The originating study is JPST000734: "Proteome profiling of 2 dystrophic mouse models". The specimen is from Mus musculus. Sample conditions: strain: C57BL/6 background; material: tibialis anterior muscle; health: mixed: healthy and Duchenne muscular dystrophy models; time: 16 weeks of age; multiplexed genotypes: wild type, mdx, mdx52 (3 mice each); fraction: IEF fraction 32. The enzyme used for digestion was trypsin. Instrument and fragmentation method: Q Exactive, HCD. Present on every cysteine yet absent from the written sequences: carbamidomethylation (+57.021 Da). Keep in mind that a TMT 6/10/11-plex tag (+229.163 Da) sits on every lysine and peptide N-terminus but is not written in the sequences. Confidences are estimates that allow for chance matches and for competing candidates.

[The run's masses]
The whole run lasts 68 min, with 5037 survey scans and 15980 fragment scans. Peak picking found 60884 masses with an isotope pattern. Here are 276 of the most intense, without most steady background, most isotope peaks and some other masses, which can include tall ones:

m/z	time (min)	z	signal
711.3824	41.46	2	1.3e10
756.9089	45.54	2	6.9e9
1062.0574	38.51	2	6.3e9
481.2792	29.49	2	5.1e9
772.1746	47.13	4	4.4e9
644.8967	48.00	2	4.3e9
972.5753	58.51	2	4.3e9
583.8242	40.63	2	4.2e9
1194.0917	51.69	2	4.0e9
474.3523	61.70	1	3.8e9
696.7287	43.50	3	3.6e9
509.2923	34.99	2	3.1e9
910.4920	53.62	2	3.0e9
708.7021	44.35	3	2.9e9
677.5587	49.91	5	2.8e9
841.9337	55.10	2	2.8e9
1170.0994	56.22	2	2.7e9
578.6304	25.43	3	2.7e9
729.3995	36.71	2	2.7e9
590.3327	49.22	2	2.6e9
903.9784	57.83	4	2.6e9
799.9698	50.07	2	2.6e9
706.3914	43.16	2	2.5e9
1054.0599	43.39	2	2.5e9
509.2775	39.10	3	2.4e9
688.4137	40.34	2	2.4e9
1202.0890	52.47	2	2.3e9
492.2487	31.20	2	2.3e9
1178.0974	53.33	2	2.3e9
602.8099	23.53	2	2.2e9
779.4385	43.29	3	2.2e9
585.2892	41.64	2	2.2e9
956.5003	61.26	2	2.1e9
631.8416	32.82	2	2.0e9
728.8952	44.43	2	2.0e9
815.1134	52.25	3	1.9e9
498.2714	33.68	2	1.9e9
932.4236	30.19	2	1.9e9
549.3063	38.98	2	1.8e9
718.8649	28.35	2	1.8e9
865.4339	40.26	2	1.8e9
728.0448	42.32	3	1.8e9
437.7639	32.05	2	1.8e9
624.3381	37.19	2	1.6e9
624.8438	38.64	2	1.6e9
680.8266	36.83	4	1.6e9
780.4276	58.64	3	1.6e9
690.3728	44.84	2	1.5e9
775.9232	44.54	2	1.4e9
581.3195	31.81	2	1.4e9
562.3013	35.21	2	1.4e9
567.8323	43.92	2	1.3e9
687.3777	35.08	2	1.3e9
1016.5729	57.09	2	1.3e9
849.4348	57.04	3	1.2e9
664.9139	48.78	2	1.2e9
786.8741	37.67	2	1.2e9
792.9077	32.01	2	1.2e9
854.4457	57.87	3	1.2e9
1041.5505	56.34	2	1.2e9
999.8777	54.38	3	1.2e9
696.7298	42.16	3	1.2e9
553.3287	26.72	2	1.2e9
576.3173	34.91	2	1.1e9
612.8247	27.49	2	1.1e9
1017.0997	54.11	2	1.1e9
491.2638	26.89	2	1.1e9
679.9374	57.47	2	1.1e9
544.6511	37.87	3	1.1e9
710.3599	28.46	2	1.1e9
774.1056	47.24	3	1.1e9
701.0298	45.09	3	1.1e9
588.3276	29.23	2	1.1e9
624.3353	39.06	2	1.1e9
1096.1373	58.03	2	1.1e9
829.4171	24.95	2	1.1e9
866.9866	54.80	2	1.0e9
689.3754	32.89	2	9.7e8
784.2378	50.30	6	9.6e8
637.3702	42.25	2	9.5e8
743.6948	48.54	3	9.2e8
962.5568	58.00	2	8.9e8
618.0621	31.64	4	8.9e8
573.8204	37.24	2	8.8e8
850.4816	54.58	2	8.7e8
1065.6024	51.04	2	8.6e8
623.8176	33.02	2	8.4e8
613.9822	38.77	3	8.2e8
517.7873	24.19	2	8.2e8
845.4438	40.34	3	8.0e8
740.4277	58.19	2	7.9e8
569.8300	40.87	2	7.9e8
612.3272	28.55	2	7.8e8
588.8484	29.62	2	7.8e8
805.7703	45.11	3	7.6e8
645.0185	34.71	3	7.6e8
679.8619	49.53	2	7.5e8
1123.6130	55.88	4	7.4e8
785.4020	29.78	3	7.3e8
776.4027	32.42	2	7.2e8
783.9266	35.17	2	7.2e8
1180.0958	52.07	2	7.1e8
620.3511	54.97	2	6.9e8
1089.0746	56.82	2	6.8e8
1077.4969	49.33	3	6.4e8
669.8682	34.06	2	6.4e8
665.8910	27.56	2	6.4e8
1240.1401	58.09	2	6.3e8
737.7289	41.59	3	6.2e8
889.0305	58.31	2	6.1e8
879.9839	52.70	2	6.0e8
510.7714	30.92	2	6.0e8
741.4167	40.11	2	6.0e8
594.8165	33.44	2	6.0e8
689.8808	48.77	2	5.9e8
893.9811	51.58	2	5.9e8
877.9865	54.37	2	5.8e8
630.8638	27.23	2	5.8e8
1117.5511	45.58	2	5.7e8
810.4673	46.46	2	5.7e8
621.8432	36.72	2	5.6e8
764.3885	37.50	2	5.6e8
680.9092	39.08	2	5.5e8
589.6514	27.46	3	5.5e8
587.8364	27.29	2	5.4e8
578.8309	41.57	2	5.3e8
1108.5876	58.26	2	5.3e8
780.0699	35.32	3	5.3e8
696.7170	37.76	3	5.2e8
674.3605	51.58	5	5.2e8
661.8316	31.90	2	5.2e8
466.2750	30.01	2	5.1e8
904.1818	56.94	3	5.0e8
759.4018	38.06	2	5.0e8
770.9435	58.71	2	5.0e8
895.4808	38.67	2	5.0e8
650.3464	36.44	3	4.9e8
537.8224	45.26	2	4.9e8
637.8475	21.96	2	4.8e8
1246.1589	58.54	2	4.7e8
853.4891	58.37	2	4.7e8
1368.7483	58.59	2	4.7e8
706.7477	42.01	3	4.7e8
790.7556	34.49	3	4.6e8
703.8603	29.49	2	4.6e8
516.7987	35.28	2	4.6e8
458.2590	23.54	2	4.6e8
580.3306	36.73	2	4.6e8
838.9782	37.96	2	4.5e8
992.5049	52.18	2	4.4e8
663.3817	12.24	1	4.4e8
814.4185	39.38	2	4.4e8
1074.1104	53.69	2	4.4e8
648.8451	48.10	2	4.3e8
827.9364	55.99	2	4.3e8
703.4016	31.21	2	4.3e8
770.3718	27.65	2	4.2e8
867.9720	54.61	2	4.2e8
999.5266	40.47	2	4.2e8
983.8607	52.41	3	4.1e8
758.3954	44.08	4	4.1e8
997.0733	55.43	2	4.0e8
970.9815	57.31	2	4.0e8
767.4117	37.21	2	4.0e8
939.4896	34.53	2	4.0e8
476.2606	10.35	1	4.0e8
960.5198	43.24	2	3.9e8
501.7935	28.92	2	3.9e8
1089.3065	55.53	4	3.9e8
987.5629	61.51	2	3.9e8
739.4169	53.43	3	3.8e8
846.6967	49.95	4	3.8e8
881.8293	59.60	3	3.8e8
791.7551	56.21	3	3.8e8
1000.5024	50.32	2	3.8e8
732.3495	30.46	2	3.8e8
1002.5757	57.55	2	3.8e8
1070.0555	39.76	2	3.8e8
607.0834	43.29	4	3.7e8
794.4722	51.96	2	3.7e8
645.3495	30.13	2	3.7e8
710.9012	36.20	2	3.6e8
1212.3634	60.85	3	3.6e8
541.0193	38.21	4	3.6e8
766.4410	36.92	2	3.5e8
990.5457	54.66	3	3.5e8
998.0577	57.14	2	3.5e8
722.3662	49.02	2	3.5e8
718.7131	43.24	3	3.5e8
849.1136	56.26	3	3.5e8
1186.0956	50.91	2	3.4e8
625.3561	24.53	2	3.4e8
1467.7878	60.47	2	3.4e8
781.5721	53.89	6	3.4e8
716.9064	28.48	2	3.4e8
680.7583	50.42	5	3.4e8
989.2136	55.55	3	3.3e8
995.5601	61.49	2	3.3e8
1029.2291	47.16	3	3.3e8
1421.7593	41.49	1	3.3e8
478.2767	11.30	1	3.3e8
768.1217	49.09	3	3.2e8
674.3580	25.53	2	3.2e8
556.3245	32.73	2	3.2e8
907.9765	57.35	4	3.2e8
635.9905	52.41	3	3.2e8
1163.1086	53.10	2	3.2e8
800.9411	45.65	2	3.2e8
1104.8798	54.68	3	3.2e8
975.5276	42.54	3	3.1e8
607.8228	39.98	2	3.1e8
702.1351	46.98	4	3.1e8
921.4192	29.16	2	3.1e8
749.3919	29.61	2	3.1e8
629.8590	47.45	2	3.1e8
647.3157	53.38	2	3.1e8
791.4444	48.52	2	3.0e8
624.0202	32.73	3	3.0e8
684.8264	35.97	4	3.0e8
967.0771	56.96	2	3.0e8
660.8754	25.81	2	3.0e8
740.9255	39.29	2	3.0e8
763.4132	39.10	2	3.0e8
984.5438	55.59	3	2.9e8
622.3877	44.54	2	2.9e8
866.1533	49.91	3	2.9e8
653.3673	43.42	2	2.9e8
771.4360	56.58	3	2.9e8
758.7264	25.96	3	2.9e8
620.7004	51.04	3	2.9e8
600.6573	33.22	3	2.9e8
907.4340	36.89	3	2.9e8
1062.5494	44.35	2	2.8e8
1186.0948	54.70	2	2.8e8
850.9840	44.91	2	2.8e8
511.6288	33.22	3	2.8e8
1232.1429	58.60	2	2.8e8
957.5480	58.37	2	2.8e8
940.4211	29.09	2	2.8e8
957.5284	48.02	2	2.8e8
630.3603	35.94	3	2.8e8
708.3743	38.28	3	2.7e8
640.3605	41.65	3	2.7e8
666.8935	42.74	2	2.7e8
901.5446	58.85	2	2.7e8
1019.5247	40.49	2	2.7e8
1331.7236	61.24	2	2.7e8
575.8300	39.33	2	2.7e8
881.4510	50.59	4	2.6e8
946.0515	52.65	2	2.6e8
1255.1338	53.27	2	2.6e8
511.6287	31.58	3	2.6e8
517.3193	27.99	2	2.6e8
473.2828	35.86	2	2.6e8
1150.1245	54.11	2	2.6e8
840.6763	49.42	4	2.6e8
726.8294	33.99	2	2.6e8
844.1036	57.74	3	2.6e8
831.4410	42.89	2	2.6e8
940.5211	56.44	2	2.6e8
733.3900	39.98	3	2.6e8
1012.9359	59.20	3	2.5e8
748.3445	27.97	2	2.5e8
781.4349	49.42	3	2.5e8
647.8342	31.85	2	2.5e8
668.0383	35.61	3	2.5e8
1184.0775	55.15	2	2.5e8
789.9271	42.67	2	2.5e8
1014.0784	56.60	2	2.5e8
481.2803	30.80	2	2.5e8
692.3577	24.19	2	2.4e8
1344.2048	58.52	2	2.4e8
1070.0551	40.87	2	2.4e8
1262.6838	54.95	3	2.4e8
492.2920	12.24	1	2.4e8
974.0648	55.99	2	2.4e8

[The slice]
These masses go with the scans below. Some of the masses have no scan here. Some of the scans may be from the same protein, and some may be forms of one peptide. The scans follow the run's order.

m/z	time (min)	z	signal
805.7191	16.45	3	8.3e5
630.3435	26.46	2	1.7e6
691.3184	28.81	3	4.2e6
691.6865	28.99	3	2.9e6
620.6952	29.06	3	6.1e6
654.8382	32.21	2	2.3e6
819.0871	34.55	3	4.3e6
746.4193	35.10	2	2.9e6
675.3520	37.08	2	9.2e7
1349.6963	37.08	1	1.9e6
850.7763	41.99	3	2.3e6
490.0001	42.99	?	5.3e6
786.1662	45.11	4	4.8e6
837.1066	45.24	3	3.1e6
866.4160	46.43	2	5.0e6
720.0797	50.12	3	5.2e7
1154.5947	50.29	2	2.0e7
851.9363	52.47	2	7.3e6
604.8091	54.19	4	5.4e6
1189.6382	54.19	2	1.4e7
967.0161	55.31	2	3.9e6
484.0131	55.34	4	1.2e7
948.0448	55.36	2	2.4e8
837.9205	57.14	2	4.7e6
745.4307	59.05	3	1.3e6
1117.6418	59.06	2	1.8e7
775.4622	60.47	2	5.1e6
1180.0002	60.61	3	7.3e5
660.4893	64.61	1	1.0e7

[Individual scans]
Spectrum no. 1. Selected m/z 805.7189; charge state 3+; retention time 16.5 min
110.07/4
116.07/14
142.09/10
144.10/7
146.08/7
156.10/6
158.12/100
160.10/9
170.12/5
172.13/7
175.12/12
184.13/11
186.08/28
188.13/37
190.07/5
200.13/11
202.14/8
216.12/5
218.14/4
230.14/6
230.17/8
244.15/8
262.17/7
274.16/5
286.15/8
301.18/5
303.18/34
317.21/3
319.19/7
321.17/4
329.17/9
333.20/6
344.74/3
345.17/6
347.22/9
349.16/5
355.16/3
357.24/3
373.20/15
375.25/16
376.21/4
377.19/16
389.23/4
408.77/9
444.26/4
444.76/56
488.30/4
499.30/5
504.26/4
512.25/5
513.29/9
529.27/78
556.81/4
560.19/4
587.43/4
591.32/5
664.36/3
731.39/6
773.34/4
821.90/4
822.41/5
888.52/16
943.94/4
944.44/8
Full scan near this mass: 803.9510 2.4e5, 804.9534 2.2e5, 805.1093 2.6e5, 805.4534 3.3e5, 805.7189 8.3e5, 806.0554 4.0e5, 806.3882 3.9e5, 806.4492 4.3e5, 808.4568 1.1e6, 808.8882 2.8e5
Sequence: KEGDHSSQE[+14.0157]GDEDPEQR
Assignment confidence: medium
Other contenders: KEGDHSSQEGD[+14.0157]EDPEQR - very low
The site of the modification is ambiguous.
Matched peaks under the best match: imm. H = 110.07; y1 = 175.12; intact tag = 230.17; y2-NH3 = 286.15; y2 = 303.18; int. PEQ = 355.16; b4(2+) = 444.76; y4-NH3 = 512.25; b5(2+) = 513.29; y4 = 529.27; b6(2+) = 556.81; b1 = 587.43; b7-H2O(2+) = 591.32; b8(2+) = 664.36; y6 = 773.34; b11(2+) = 821.90; b11(2+) M+1 = 822.41; b4 = 888.52; b13(2+) = 943.94; b13(2+) M+1 = 944.44

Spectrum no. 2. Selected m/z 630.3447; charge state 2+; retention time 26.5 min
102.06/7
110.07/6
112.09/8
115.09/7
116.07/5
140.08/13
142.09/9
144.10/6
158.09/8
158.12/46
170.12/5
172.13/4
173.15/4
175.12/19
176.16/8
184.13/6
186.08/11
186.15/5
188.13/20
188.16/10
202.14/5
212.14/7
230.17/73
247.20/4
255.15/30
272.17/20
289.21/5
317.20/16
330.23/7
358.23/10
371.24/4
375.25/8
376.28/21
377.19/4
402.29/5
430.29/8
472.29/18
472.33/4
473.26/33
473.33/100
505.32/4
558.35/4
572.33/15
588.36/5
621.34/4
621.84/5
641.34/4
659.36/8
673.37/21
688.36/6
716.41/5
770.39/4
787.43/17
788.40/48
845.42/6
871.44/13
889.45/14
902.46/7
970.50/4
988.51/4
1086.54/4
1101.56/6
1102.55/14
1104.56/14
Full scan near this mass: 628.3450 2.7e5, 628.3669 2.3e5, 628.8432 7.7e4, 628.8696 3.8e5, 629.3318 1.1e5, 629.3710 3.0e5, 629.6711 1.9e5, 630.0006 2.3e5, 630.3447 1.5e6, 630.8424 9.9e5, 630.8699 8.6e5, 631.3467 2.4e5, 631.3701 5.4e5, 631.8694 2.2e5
Sequence: QDVSETVPR
Assignment confidence: high
Matched peaks: imm. E = 102.06; imm. R-NH3 = 112.09; y1-NH3 = 158.09; y1 = 175.12; intact tag = 230.17; y2-NH3 = 255.15; y2 = 272.17; a1 = 330.23; b1 = 358.23; y3 = 371.24; y4 = 472.29; b2 = 473.26; b3 = 572.33; parent-H2O(2+) = 621.34; parent-NH3(2+) = 621.84; b4-H2O = 641.34; b4 = 659.36; y6 = 688.36; b5-H2O = 770.39; y7 = 787.43; b5 = 788.40; b6-H2O = 871.44; b6 = 889.45; y8 = 902.46; b7-H2O = 970.50; b7 = 988.51

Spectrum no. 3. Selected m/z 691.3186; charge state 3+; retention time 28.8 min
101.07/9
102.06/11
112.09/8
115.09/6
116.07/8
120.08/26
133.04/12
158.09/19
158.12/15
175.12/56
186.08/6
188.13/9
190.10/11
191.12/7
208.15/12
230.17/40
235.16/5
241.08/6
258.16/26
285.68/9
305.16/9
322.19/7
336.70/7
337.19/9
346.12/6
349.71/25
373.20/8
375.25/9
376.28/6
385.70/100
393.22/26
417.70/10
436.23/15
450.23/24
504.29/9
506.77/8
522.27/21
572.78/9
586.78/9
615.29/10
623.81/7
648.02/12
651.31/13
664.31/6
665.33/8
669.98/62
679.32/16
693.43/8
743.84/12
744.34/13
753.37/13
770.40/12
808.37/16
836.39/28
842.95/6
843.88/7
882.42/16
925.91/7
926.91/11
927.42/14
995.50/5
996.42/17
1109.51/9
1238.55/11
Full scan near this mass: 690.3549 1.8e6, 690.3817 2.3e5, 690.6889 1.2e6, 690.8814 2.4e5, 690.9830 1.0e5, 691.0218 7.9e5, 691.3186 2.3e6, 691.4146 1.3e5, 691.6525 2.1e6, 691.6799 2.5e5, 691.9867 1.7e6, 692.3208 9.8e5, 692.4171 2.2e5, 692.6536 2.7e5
Sequence: M[+15.9949]REGDELCGQEEAFR
Assignment confidence: high
Matched peaks: imm. Q = 101.07; imm. E = 102.06; imm. R-NH3 = 112.09; imm. F = 120.08; imm. C(cam) = 133.04; y1-NH3 = 158.09; y1 = 175.12; intact tag = 230.17; y2-NH3 = 305.16; y2 = 322.19; int. CGQ = 346.12; y3 = 393.22; b5(2+) = 417.70; y4 = 522.27; y5 = 651.31; parent-CH4SO(3+) = 669.98; b5-CH4SO = 770.40; y7 = 836.39; y8 = 996.42; y9 = 1109.51; y10 = 1238.55

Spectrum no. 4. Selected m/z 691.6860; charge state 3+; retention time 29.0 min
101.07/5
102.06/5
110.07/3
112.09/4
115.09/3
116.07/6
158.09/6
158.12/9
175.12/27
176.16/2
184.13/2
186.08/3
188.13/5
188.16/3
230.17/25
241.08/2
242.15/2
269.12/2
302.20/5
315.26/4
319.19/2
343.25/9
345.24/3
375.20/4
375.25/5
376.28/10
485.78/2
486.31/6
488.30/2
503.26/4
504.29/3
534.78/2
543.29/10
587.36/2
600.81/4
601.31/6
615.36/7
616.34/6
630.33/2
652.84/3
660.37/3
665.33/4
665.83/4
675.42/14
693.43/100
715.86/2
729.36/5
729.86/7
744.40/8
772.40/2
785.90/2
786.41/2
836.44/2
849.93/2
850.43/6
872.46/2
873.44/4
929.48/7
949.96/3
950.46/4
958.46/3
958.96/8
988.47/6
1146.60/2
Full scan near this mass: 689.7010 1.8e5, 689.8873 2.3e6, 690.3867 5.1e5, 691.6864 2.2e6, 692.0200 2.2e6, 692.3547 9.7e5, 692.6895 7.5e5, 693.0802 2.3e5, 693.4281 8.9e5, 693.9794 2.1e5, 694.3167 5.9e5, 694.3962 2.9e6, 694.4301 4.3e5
Sequence: LE[+14.0157]EEEDRGQQLQAER
Assignment confidence: fairly high
Matched peaks: imm. Q = 101.07; imm. E = 102.06; imm. R-NH3 = 112.09; y1-NH3 = 158.09; y1 = 175.12; intact tag = 230.17; a1 = 315.26; b1 = 343.25; y3 = 375.20; b2 = 486.31; y4 = 503.26; y9-NH3(2+) = 534.78; y9(2+) = 543.29; a3 = 587.36; y10(2+) = 600.81; y10(2+) M+1 = 601.31; b3 = 615.36; y5 = 616.34; b9(2+) = 665.33; b9(2+) M+1 = 665.83; b10(2+) = 729.36; y12(2+) = 729.86; b4 = 744.40; b11(2+) = 785.90; b12(2+) = 849.93; y7 = 872.46; b5 = 873.44; y8 = 929.48; b6 = 988.47

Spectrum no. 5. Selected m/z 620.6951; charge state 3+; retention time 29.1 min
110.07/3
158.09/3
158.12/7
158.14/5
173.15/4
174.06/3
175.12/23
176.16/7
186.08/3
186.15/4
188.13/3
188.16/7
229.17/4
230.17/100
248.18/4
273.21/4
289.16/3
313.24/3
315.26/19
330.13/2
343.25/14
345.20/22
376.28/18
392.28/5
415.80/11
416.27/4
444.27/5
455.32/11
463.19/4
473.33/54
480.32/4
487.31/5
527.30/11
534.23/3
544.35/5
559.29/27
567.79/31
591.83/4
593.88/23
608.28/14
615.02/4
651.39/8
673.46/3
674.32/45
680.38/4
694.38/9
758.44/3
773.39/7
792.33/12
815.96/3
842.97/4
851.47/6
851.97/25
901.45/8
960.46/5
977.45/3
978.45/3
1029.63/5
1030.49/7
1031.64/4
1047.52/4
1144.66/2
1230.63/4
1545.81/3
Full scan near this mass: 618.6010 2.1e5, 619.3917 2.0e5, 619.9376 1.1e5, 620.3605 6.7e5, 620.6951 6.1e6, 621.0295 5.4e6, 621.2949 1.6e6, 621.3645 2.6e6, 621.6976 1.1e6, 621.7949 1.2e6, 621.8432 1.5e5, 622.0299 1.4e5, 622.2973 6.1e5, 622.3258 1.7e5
Sequence: DVDDVQEKPK
Assignment confidence: high
Matched peaks: intact tag = 230.17; int. VDD = 330.13; b1 = 345.20; y1 = 376.28; y3(2+) = 415.80; a2 = 416.27; b2 = 444.27; y2-H2O = 455.32; y2 = 473.33; y4(2+) = 480.32; y5(2+) = 544.35; b3 = 559.29; y6(2+) = 593.88; parent-NH3(3+) = 615.02; y7(2+) = 651.39; b4 = 674.32; b8(2+) = 694.38; y9(2+) = 758.44; b5 = 773.39; b6 = 901.45; b7 = 1030.49

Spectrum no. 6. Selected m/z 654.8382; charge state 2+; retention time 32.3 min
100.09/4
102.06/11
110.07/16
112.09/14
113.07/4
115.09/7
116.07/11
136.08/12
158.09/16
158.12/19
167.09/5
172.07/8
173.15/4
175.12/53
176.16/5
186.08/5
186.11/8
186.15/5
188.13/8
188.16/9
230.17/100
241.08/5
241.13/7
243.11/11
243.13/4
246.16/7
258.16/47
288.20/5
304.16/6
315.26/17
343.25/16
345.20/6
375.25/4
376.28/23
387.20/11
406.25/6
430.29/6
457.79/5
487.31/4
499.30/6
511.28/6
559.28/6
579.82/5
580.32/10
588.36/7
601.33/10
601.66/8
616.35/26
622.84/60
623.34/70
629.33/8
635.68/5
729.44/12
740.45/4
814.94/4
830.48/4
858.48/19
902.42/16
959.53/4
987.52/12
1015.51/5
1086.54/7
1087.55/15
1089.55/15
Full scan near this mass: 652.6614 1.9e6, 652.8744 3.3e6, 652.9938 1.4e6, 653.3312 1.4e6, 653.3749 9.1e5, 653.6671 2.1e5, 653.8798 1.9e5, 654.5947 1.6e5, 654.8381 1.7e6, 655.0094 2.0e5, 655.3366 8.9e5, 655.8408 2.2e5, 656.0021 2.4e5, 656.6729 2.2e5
Sequence: ISGELEEM[+15.9949]R
Assignment confidence: high
Matched peaks: imm. E = 102.06; imm. R-NH3 = 112.09; y1-NH3 = 158.09; y1 = 175.12; intact tag = 230.17; y2-CH4SO = 258.16; a1 = 315.26; b1 = 343.25; y3-CH4SO = 387.20; b2 = 430.29; b3 = 487.31; a4 = 588.36; b4 = 616.35; parent-CH4SO(2+) = 622.84; parent-CH4SO(2+) M+1 = 623.34; y5-CH4SO = 629.33; b5 = 729.44; a6 = 830.48; b6 = 858.48; y8-CH4SO = 902.42; a7 = 959.53; b7 = 987.52

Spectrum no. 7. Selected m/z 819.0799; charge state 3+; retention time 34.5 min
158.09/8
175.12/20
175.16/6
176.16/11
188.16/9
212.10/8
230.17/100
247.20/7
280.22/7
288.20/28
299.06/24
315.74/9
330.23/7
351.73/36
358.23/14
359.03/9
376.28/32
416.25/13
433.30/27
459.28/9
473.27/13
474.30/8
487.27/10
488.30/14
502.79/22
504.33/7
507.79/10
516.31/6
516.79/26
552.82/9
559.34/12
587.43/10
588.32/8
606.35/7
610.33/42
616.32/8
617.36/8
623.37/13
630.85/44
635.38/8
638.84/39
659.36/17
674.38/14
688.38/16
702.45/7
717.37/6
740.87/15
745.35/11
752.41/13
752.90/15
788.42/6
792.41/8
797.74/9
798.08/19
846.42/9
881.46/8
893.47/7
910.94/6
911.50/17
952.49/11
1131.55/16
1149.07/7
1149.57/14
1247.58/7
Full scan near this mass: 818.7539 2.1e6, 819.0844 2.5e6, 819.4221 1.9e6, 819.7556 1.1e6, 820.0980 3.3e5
Sequence: QEEEMQ[+0.9840]AKEEEMQK
Assignment confidence: fairly high
Matched peaks: intact tag = 230.17; a1 = 330.23; b1 = 358.23; y1 = 376.28; a2 = 459.28; b2 = 487.27; y2 = 504.33; a3 = 588.32; b3 = 616.32; y3-H2O = 617.36; y3 = 635.38; b8(2+) = 717.37; b4 = 745.35; b10(2+) = 846.42; y5 = 893.47; b11(2+) = 910.94

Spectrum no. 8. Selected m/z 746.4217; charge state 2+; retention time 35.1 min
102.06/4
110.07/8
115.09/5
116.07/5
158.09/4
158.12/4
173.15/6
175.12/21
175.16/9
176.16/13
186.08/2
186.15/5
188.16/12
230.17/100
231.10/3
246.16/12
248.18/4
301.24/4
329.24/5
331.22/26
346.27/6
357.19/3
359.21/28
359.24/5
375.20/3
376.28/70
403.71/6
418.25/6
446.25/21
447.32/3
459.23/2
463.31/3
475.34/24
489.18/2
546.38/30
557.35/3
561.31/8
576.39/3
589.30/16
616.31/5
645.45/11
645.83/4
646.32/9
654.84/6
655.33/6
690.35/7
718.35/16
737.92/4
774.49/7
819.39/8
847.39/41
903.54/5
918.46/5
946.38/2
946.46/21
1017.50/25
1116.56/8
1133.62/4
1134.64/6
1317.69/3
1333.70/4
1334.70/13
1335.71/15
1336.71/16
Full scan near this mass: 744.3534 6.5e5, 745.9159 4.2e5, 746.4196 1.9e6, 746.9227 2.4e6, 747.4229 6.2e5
Sequence: ESE[+14.0157]EEVAVK
Assignment confidence: fairly high
Matched peaks: imm. E = 102.06; intact tag = 230.17; int. SE[+14.0157] = 231.10; a1 = 331.22; b1 = 359.21; y1 = 376.28; a2 = 418.25; b2 = 446.25; y2 = 475.34; int. SE[+14.0157]EE = 489.18; y3 = 546.38; a3 = 561.31; b3 = 589.30; y4 = 645.45; a4 = 690.35; b4 = 718.35; y5 = 774.49; a5 = 819.39; b5 = 847.39; y6 = 903.54; a6 = 918.46; b6 = 946.46; b7 = 1017.50; b8 = 1116.56; y8 = 1133.62

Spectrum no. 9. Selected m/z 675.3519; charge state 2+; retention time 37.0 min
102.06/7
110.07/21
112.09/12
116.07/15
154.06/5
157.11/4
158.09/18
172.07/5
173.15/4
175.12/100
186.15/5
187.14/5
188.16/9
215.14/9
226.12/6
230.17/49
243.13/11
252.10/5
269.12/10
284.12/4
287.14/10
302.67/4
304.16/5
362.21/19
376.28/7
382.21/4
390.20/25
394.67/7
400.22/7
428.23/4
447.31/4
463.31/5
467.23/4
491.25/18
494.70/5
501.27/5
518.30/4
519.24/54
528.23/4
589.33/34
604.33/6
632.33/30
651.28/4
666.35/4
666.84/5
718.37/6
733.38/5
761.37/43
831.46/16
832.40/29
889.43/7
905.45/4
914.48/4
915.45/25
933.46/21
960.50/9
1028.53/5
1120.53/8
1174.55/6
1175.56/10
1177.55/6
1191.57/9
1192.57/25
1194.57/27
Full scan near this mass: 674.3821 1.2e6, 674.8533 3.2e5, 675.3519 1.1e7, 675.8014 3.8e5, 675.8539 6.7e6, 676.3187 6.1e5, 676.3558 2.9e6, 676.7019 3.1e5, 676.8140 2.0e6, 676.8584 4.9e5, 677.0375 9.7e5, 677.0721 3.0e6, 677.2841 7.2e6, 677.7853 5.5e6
Sequence: CEIEATLER
Assignment confidence: high
Matched peaks: imm. E = 102.06; imm. R-NH3 = 112.09; y1-H2O = 157.11; y1-NH3 = 158.09; y1 = 175.12; int. TL-CO = 187.14; int. TL = 215.14; intact tag = 230.17; int. EI = 243.13; y2-NH3 = 287.14; y2 = 304.16; a1 = 362.21; b1 = 390.20; y3-NH3 = 400.22; a2 = 491.25; y4-NH3 = 501.27; y4 = 518.30; b2 = 519.24; y5 = 589.33; a3 = 604.33; b3 = 632.33; parent-H2O(2+) = 666.35; parent-NH3(2+) = 666.84; y6 = 718.37; a4 = 733.38; b4 = 761.37; y7 = 831.46; b5 = 832.40; b6-H2O = 915.45; b6 = 933.46; y8 = 960.50; b7-H2O = 1028.53

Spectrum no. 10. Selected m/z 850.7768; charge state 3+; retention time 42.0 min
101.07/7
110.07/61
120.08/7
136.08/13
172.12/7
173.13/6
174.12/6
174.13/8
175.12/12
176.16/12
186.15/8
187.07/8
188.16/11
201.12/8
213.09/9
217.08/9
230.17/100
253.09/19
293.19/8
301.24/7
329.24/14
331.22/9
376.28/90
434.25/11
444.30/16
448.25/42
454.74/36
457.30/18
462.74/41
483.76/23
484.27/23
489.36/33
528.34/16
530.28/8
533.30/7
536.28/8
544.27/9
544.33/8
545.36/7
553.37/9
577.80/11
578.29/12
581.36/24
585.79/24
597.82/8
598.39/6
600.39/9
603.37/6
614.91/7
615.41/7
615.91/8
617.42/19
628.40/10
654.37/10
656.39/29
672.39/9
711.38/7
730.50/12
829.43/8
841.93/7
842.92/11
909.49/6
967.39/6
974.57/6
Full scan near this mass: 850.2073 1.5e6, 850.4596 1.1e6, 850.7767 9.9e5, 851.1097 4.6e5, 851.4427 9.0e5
Sequence: VQAQH[+15.9949]DYTATDTDELQLK
Assignment confidence: medium
Matched peaks: imm. Q = 101.07; imm. H = 110.07; imm. Y = 136.08; intact tag = 230.17; a1 = 301.24; b1 = 329.24; y1 = 376.28; b2 = 457.30; b6(2+) = 462.74; y2 = 489.36; b3 = 528.34; b7(2+) = 544.27; b8-H2O(2+) = 585.79; y3-NH3 = 600.39; y3 = 617.42; a4 = 628.40; b4 = 656.39; y4 = 730.50; y6 = 974.57

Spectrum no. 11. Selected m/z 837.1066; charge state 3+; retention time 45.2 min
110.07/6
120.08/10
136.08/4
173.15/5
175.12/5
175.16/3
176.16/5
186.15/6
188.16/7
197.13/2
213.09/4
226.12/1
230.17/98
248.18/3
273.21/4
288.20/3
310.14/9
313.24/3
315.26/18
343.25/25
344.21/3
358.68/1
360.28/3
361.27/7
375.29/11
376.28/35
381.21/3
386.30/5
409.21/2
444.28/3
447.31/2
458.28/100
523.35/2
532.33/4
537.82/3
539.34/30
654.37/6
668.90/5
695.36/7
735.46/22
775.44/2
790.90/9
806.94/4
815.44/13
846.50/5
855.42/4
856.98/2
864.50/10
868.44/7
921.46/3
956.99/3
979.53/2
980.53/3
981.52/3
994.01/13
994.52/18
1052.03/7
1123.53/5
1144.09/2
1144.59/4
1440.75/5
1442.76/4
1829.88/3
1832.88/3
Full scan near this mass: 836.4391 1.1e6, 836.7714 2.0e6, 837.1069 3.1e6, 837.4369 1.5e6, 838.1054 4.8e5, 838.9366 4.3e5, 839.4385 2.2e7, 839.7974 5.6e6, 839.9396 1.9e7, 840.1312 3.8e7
Sequence: unknown

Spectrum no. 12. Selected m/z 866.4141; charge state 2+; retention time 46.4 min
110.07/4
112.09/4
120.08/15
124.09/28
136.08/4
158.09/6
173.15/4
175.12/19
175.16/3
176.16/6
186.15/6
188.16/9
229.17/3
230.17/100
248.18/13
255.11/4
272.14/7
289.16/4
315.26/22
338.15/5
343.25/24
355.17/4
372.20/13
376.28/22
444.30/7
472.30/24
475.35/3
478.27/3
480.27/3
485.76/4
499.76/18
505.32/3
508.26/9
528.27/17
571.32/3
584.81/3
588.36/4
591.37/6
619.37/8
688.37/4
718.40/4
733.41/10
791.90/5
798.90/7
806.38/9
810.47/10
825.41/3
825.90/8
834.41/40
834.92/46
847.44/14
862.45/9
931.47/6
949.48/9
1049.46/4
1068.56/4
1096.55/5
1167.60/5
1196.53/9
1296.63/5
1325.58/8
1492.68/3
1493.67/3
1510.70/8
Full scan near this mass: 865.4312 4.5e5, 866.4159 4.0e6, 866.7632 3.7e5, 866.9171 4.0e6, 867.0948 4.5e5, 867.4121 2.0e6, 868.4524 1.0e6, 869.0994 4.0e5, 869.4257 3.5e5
Sequence: IQ[+0.9840]FNESFAEM[+15.9949]NR
Assignment confidence: high
Matched peaks: imm. R-NH3 = 112.09; imm. F = 120.08; y1-NH3 = 158.09; y1 = 175.12; intact tag = 230.17; y2-NH3 = 272.14; y2 = 289.16; a1 = 315.26; b1 = 343.25; y3-CH4SO = 372.20; a2 = 444.30; b2 = 472.30; a3 = 591.37; b3 = 619.37; b4 = 733.41; y7-CH4SO = 806.38; parent-CH4SO(2+) = 834.41; parent-CH4SO(2+) M+1 = 834.92; b5 = 862.45; b6-H2O = 931.47; b6 = 949.48; y9-CH4SO = 1049.46; a7 = 1068.56; b7 = 1096.55; b8 = 1167.60; y10-CH4SO = 1196.53; b9 = 1296.63; y11-CH4SO = 1325.58

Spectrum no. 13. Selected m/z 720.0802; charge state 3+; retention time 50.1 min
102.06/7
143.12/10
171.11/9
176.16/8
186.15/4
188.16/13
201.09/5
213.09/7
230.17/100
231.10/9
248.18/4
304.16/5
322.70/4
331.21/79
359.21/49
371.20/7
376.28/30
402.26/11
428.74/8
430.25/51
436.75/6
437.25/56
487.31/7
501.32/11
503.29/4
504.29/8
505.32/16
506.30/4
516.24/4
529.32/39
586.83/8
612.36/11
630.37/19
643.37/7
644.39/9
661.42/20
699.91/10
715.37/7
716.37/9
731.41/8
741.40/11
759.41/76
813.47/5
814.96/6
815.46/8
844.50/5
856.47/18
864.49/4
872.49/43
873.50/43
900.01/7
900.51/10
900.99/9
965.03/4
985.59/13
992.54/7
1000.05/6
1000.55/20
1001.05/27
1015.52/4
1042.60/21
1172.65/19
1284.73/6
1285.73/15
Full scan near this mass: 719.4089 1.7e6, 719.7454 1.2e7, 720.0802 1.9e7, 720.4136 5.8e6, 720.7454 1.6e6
Sequence: EAVTEILGIEPDREK isolated at M+1
Assignment confidence: fairly high
Matched peaks: imm. E = 102.06; int. AV-CO = 143.12; int. AV = 171.11; int. PD = 213.09; intact tag = 230.17; int. TE = 231.10; y3-NH3(2+) = 322.70; y3(2+) = 331.21; b1 = 359.21; y1 = 376.28; a2 = 402.26; y5-NH3(2+) = 428.74; b2 = 430.25; y5(2+) = 437.25; y2-H2O = 487.31; a3 = 501.32; y2 = 505.32; b3 = 529.32; y8(2+) = 586.83; b4-H2O = 612.36; b4 = 630.37; y9(2+) = 643.37; y3-NH3 = 644.39; y3 = 661.42; y10(2+) = 699.91; a5 = 731.41; b5-H2O = 741.40; b5 = 759.41; y12(2+) = 814.96; y12(2+) M+1 = 815.46; a6 = 844.50; y5-NH3 = 856.47; y13(2+) = 864.49; b6 = 872.49; y5 = 873.50; y14(2+) = 900.01; y14(2+) M+1 = 900.51; b7 = 985.59; b8 = 1042.60; y8 = 1172.65; b10 = 1284.73; y9 = 1285.73

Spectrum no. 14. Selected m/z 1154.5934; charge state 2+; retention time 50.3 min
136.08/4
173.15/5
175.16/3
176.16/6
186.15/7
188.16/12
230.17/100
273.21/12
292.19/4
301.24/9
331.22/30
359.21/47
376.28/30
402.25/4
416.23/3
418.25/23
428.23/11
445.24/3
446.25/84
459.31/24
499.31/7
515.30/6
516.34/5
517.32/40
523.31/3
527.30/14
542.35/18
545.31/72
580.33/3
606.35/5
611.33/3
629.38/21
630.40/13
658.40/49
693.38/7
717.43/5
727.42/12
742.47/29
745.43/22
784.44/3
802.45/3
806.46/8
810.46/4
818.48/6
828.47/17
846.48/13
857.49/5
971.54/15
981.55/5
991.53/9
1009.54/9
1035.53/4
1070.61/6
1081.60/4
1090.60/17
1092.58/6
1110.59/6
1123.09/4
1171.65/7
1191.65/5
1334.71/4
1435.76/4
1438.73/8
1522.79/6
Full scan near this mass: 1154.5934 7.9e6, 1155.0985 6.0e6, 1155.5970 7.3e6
Sequence: ESVLSTYTVNDLSM[+15.9949]M[+15.9949]K
Assignment confidence: high
Matched peaks: imm. Y = 136.08; intact tag = 230.17; a1 = 331.22; b1 = 359.21; y1 = 376.28; a2 = 418.25; b2-H2O = 428.23; b2 = 446.25; y2-CH4SO = 459.31; a3 = 517.32; y2 = 523.31; b3-H2O = 527.30; b3 = 545.31; y3-CH4SO = 606.35; a4 = 630.40; b4 = 658.40; y4-CH4SO = 693.38; a5 = 717.43; b5-H2O = 727.42; b5 = 745.43; y5-CH4SO = 806.46; a6 = 818.48; b6-H2O = 828.47; b6 = 846.48; a7 = 981.55; b7-H2O = 991.53; b7 = 1009.54; y7-CH4SO = 1035.53; b8-H2O = 1092.58; b8 = 1110.59; b9-H2O = 1191.65; b11 = 1438.73

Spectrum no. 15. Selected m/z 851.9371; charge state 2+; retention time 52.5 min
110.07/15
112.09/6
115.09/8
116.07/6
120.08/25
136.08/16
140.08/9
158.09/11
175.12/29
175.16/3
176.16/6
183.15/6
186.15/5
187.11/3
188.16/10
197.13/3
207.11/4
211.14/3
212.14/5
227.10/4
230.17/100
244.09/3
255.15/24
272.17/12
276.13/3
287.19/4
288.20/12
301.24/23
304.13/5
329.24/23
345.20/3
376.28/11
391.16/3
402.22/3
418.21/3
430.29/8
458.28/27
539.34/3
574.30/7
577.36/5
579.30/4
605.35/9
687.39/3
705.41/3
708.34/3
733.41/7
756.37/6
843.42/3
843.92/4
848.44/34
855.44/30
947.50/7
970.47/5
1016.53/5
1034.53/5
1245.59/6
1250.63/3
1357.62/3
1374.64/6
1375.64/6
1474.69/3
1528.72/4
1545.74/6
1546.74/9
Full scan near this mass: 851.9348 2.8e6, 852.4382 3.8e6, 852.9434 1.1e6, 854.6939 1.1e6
Sequence: VEFQDVSFSYPR
Assignment confidence: high
Matched peaks: imm. R-NH3 = 112.09; imm. F = 120.08; imm. Y = 136.08; y1-NH3 = 158.09; y1 = 175.12; int. VS = 187.11; intact tag = 230.17; int. QD = 244.09; y2-NH3 = 255.15; y2 = 272.17; int. FQ = 276.13; a1 = 301.24; b1 = 329.24; int. FQD = 391.16; y3-NH3 = 418.21; a2 = 430.29; b2 = 458.28; a3 = 577.36; b3 = 605.35; a4 = 705.41; b4 = 733.41; y6 = 756.37; parent-NH3(2+) = 843.42; b5 = 848.44; y7 = 855.44; b6 = 947.50; y8 = 970.47; b7-H2O = 1016.53; b7 = 1034.53; y10 = 1245.59; b9-H2O = 1250.63; y11 = 1374.64; y11 M+1 = 1375.64

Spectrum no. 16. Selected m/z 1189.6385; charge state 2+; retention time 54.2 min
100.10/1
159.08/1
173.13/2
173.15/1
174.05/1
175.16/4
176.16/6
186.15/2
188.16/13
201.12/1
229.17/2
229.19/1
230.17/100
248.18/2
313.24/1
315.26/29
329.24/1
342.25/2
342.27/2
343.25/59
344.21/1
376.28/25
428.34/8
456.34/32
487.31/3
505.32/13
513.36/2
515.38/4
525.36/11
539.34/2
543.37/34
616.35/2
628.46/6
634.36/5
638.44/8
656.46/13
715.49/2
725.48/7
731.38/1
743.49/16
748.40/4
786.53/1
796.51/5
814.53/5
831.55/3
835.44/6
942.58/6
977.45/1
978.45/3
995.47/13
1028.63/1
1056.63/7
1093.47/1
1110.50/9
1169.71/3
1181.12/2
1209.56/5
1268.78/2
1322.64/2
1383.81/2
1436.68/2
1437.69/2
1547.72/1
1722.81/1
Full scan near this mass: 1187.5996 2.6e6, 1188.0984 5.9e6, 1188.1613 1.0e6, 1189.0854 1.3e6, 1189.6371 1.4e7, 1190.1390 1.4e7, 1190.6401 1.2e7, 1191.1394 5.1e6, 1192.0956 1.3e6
Sequence: LISLSAQNLVDCSNEEK
Assignment confidence: high
Matched peaks: int. SA = 159.08; int. IS-CO = 173.13; int. IS = 201.12; intact tag = 230.17; a1 = 315.26; b1 = 343.25; y1 = 376.28; a2 = 428.34; b2 = 456.34; y2-H2O = 487.31; y2 = 505.32; a3 = 515.38; b3-H2O = 525.36; b3 = 543.37; y3-H2O = 616.35; a4 = 628.46; y3 = 634.36; b4-H2O = 638.44; b4 = 656.46; a5 = 715.49; b5-H2O = 725.48; y4-NH3 = 731.38; b5 = 743.49; y4 = 748.40; a6 = 786.53; b6-H2O = 796.51; b6 = 814.53; y5 = 835.44; b7 = 942.58; y6-H2O = 977.45; y6-NH3 = 978.45; y6 = 995.47; a8 = 1028.63; b8 = 1056.63; y7-NH3 = 1093.47; y7 = 1110.50; b9 = 1169.71; parent-NH3(2+) = 1181.12; y8 = 1209.56; b10 = 1268.78; y9 = 1322.64; b11 = 1383.81; y10 = 1436.68; y10 M+1 = 1437.69; y11-NH3 = 1547.72; y13 = 1722.81

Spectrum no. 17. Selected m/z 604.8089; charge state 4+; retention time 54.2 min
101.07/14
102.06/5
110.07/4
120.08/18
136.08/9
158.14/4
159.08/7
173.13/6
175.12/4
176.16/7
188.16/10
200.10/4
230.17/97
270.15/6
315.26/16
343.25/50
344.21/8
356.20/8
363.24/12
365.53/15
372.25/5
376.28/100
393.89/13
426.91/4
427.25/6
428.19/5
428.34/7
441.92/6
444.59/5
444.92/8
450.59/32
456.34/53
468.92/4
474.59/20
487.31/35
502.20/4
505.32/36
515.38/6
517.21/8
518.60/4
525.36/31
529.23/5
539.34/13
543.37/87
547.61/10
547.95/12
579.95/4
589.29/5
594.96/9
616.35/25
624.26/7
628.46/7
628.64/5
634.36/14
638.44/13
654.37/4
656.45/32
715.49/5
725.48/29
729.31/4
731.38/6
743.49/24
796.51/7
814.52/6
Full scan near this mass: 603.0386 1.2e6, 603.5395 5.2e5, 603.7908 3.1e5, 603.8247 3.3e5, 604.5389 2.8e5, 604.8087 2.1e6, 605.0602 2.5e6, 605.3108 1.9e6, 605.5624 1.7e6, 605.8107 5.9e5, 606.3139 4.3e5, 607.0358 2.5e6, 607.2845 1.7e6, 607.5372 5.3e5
Against scan 16, this peptide measures about 37.94 Da heavier. Recurring here: that scan's b2, b3, b4, b5, b6, y1, y2 and y3.
Sequence: LISLSAQNLVDCSNEEK + a calcium ion in place of two protons (+37.947 Da) (site open)
Assignment confidence: fairly high
Matched peaks: imm. Q = 101.07; imm. E = 102.06; int. SA = 159.08; int. AQ = 200.10; intact tag = 230.17; a1 = 315.26; b1 = 343.25; int. QNL = 356.20; y1 = 376.28; a2 = 428.34; b2 = 456.34; y2-H2O = 487.31; y2 = 505.32; a3 = 515.38; b3-H2O = 525.36; b3 = 543.37; y3-H2O = 616.35; y8(2+) = 624.26; a4 = 628.46; y3 = 634.36; b4-H2O = 638.44; b4 = 656.45; a5 = 715.49; b5-H2O = 725.48; y10-NH3(2+) = 729.31; y4-NH3 = 731.38; b5 = 743.49; b6-H2O = 796.51; b6 = 814.52

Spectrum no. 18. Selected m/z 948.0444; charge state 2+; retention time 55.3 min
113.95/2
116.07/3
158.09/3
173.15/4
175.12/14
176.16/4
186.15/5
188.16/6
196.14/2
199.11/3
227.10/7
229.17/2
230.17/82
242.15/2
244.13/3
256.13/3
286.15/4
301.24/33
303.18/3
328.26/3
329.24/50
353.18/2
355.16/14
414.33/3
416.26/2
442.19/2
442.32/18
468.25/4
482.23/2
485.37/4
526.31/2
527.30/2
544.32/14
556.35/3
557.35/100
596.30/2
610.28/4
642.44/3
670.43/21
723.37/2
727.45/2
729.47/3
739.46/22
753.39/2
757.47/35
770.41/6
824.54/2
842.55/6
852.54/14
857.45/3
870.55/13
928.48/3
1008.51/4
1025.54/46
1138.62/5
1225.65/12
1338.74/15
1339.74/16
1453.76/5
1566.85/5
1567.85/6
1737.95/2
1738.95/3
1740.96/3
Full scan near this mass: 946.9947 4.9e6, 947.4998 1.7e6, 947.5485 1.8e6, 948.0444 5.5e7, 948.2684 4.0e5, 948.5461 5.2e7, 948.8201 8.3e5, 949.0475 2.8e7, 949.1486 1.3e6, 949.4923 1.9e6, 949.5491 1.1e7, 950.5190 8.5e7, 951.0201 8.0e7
Sequence: VLDISIPASPEQIQR
Assignment confidence: high
Matched peaks: y1-NH3 = 158.09; y1 = 175.12; int. PE-CO = 199.11; int. PE = 227.10; intact tag = 230.17; int. QI = 242.15; int. PAS = 256.13; y2-NH3 = 286.15; a1 = 301.24; y2 = 303.18; b1 = 329.24; int. PASP = 353.18; int. PEQ = 355.16; a2 = 414.33; y3 = 416.26; int. SPEQ = 442.19; b2 = 442.32; int. PEQI = 468.25; int. PASPE = 482.23; y4-H2O = 526.31; y4-NH3 = 527.30; y4 = 544.32; b3 = 557.35; int. PEQIQ = 596.30; int. PASPEQ = 610.28; a4 = 642.44; b4 = 670.43; a5 = 729.47; b5-H2O = 739.46; y6-NH3 = 753.39; b5 = 757.47; y6 = 770.41; a6 = 842.55; b6-H2O = 852.54; y7 = 857.45; b6 = 870.55; y8 = 928.48; y9-NH3 = 1008.51; y9 = 1025.54; y10 = 1138.62; y11 = 1225.65; y12 = 1338.74; y12 M+1 = 1339.74; y13 = 1453.76; y14 = 1566.85; y14 M+1 = 1567.85

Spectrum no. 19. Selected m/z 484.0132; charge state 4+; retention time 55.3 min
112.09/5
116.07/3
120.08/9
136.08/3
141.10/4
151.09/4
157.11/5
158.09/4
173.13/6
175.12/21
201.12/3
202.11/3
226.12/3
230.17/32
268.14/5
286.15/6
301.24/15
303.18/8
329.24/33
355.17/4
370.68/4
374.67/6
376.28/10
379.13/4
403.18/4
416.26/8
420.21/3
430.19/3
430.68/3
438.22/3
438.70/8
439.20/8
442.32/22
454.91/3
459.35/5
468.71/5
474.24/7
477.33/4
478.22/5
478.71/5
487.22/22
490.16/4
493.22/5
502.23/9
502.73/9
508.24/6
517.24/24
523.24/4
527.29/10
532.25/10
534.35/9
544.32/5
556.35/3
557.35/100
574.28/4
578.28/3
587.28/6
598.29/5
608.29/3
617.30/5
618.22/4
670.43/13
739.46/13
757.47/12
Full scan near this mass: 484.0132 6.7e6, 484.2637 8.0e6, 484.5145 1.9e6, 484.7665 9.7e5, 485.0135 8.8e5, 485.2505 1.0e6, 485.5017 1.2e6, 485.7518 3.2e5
Against scan 18, the neutral mass is about 37.95 Da heavier. Recurring here: scan 18's b2, b3, b4, b5, y1, y2, y3 and y4.
Sequence: VLDISIPASPEQIQR and a calcium ion in place of two protons (+37.947 Da), position not fixed by the fragments
Assignment confidence: fairly high
Matched peaks: imm. R-NH3 = 112.09; y1-H2O = 157.11; y1-NH3 = 158.09; int. IS-CO = 173.13; y1 = 175.12; int. IS = 201.12; intact tag = 230.17; y2-NH3 = 286.15; a1 = 301.24; y2 = 303.18; b1 = 329.24; y3 = 416.26; y7-H2O(2+) = 439.20; b2 = 442.32; y9-H2O(2+) = 523.24; y4-NH3 = 527.29; y9(2+) = 532.25; y4 = 544.32; b3 = 557.35; b4 = 670.43; b5-H2O = 739.46; b5 = 757.47

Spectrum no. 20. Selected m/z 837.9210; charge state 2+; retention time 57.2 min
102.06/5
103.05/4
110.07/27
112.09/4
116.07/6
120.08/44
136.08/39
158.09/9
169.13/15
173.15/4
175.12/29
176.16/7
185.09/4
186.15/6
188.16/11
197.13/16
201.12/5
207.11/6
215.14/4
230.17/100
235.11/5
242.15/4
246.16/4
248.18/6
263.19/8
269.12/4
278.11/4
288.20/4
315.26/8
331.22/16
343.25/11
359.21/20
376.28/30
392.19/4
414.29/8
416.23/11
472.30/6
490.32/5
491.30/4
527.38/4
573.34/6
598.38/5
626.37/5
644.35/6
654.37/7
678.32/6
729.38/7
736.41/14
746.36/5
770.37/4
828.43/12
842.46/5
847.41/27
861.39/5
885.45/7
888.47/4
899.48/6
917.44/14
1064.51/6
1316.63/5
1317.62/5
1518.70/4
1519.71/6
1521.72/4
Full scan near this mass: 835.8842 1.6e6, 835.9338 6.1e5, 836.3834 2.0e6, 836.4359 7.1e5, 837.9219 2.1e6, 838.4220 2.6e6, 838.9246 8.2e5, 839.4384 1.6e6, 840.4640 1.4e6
Sequence: EGPLSDGFSFFSR
Assignment confidence: high
Matched peaks: imm. E = 102.06; imm. R-NH3 = 112.09; imm. F = 120.08; y1-NH3 = 158.09; y1 = 175.12; intact tag = 230.17; a1 = 331.22; b1 = 359.21; y3-NH3 = 392.19; b2 = 416.23; a4 = 598.38; b4 = 626.37; b6 = 828.43; y7 = 847.41; b7 = 885.45; y12 = 1316.63; y12 M+1 = 1317.62

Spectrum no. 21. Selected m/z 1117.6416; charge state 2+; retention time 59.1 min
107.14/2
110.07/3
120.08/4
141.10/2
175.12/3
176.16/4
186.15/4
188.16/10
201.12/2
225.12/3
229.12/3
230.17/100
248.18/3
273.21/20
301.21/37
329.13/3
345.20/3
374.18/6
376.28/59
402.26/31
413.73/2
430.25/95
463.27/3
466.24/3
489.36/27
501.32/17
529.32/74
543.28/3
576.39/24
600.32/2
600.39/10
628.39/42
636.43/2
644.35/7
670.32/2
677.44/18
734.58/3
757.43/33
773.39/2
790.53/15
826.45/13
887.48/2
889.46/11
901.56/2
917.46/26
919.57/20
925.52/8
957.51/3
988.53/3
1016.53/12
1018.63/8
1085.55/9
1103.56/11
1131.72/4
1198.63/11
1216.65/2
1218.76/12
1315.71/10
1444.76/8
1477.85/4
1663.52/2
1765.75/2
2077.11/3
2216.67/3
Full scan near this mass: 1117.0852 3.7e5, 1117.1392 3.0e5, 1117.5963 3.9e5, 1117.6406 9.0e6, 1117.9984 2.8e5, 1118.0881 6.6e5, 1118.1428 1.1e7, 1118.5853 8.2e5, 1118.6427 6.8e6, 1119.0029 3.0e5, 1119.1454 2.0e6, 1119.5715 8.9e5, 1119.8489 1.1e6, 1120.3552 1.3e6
Sequence: AEVVECVSLVELTSLK
Assignment confidence: high
Matched peaks: int. SL = 201.12; int. EV = 229.12; intact tag = 230.17; a1 = 273.21; b1 = 301.21; y1 = 376.28; a2 = 402.26; b2 = 430.25; y2 = 489.36; a3 = 501.32; b3 = 529.32; y3 = 576.39; a4 = 600.39; b4 = 628.39; y4 = 677.44; b5 = 757.43; y5 = 790.53; a6 = 889.46; y6-H2O = 901.56; b6 = 917.46; y6 = 919.57; a7 = 988.53; b7 = 1016.53; y7 = 1018.63; b8-H2O = 1085.55; b8 = 1103.56; y8 = 1131.72; b9-H2O = 1198.63; b9 = 1216.65; y9 = 1218.76; b10 = 1315.71; b11 = 1444.76; y11 = 1477.85

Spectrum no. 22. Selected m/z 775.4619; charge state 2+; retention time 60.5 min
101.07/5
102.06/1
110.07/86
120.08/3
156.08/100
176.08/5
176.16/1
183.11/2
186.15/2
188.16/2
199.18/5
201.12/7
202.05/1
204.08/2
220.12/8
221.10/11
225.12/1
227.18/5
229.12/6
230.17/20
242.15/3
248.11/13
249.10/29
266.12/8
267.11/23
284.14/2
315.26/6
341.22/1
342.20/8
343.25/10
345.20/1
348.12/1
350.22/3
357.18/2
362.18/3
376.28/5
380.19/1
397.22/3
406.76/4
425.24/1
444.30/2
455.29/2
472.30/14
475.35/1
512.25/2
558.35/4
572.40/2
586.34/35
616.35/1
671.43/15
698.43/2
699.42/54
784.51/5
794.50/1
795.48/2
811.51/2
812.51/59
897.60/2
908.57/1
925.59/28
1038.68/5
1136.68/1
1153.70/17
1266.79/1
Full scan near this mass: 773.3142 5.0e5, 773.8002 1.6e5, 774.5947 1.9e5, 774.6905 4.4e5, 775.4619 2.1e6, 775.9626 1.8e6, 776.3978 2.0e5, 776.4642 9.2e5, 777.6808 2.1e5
Sequence: LENLLLLDLQH
Assignment confidence: high
Matched peaks: imm. Q = 101.07; imm. E = 102.06; imm. H = 110.07; y1 = 156.08; int. LL-CO = 199.18; int. LD-CO = 201.12; int. LL = 227.18; int. LD = 229.12; intact tag = 230.17; int. LQ = 242.15; y2-H2O = 266.12; y2-NH3 = 267.11; y2 = 284.14; a1 = 315.26; int. NLL = 341.22; int. LLD = 342.20; b1 = 343.25; int. ENL = 357.18; y3-NH3 = 380.19; y3 = 397.22; a2 = 444.30; int. LLLD = 455.29; b2 = 472.30; y4 = 512.25; a3 = 558.35; b3 = 586.34; a4 = 671.43; b4 = 699.42; a5 = 784.51; b5-H2O = 794.50; b5-NH3 = 795.48; b5 = 812.51; a6 = 897.60; b6-NH3 = 908.57; b6 = 925.59; b7 = 1038.68; b8-NH3 = 1136.68; b8 = 1153.70; b9 = 1266.79

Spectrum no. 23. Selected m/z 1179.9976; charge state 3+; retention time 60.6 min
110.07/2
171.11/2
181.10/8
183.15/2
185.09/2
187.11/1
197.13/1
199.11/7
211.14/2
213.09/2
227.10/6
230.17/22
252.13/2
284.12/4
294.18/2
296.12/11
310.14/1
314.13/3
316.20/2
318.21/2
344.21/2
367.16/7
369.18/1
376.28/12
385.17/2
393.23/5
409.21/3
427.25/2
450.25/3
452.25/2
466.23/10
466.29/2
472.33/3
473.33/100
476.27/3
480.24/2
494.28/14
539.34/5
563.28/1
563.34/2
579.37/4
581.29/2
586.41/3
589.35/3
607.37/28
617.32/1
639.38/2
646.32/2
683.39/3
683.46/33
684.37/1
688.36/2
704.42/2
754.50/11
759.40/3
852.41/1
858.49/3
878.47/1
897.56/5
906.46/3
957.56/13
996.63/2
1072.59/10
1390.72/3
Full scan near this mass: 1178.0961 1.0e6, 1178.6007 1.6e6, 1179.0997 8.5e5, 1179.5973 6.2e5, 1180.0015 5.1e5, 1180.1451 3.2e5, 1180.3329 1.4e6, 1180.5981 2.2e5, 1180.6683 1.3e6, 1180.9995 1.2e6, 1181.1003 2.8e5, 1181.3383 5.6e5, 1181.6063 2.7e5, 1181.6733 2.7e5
Sequence: YTLPPGVDPTLVSSSLSPEGTLTVE[+14.0157]APLPK
Assignment confidence: low
Matched peaks: int. PT-CO = 171.11; int. PT-H2O = 181.10; int. LP-CO = 183.15; int. SP = 185.09; int. VS = 187.11; int. PT = 199.11; int. LP = 211.14; int. DP = 213.09; int. PE = 227.10; intact tag = 230.17; int. PPG = 252.13; int. PEG = 284.12; int. DPT-H2O = 296.12; int. DPT = 314.13; int. PGVD = 369.18; y1 = 376.28; int. PEGT = 385.17; b1 = 393.23; int. PPGVD = 466.23; a2 = 466.29; y2 = 473.33; b2-H2O = 476.27; b2 = 494.28; int. PPGVDP = 563.28; a3 = 579.37; y3 = 586.41; b3-H2O = 589.35; b3 = 607.37; y4 = 683.46; b4 = 704.42; y5 = 754.50; b6 = 858.49; y6 = 897.56; b7 = 957.56; y7 = 996.63; b8 = 1072.59

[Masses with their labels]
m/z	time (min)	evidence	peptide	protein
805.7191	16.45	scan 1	KEGDHSSQE[+14.0157]GDEDPEQR (site uncertain)	Hrc
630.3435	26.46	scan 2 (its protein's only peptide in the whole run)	QDVSETVPR	Mtm1 (rests on one peptide)
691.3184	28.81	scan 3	M[+15.9949]REGDELCGQEEAFR	Nos1
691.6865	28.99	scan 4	LE[+14.0157]EEEDRGQQLQAER	a variant or close relative of Myh11
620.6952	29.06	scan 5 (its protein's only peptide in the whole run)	DVDDVQEKPK	Mocs2 (rests on one peptide)
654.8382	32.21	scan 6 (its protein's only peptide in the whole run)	ISGELEEM[+15.9949]R	Syne3 (rests on one peptide)
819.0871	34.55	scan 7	QEEEMQ[+0.9840]AKEEEMQK	Myh11
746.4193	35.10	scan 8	ESE[+14.0157]EEVAVK	Hrc
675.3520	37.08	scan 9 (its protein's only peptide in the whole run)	CEIEATLER	Map3k20 (rests on one peptide)
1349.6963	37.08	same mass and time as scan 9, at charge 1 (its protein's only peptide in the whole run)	CEIEATLER	Map3k20 (rests on one peptide)
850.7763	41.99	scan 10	VQAQH[+15.9949]DYTATDTDELQLK (uncertain)	Bin1, if the peptide is right
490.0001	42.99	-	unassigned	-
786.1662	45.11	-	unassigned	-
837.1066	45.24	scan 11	unassigned	-
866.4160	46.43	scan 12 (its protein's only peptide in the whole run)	IQ[+0.9840]FNESFAEM[+15.9949]NR	Cox4i1 (rests on one peptide)
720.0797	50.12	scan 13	EAVTEILGIEPDREK isolated at M+1	-
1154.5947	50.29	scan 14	ESVLSTYTVNDLSM[+15.9949]M[+15.9949]K	Carnmt1
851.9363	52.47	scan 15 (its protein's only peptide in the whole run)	VEFQDVSFSYPR	Tap2 (rests on one peptide)
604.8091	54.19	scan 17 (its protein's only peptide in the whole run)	LISLSAQNLVDCSNEEK, carrying a calcium ion in place of two protons (+37.947 Da) at an undetermined site	Ctss (rests on one peptide)
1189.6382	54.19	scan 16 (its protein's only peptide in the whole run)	LISLSAQNLVDCSNEEK	Ctss (rests on one peptide)
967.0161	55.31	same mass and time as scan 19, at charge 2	VLDISIPASPEQIQR and a calcium ion in place of two protons (+37.947 Da), position not fixed by the fragments	Lamb2
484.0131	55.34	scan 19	VLDISIPASPEQIQR with a calcium ion in place of two protons (+37.947 Da) (unlocalised)	Lamb2
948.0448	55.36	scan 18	VLDISIPASPEQIQR	Lamb2
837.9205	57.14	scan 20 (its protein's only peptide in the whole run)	EGPLSDGFSFFSR	Rilpl1 (rests on one peptide)
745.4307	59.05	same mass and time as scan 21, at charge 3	AEVVECVSLVELTSLK	Aprt
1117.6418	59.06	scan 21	AEVVECVSLVELTSLK	Aprt
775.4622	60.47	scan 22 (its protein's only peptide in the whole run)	LENLLLLDLQH	Prelp (rests on one peptide)
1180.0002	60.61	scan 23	YTLPPGVDPTLVSSSLSPEGTLTVE[+14.0157]APLPK (only a guess)	Hspb1, if the peptide is right
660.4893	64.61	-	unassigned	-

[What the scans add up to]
- Scans 1 and 8: 2 peptides of Histidine rich calcium binding protein (Hrc, G5E8J6). These scans cover residues 420-428 and 522-538 of its 738 residues.
- Scans 4 and 7: 2 peptides of Myosin-11 (Myh11, O08638) or of its close relatives.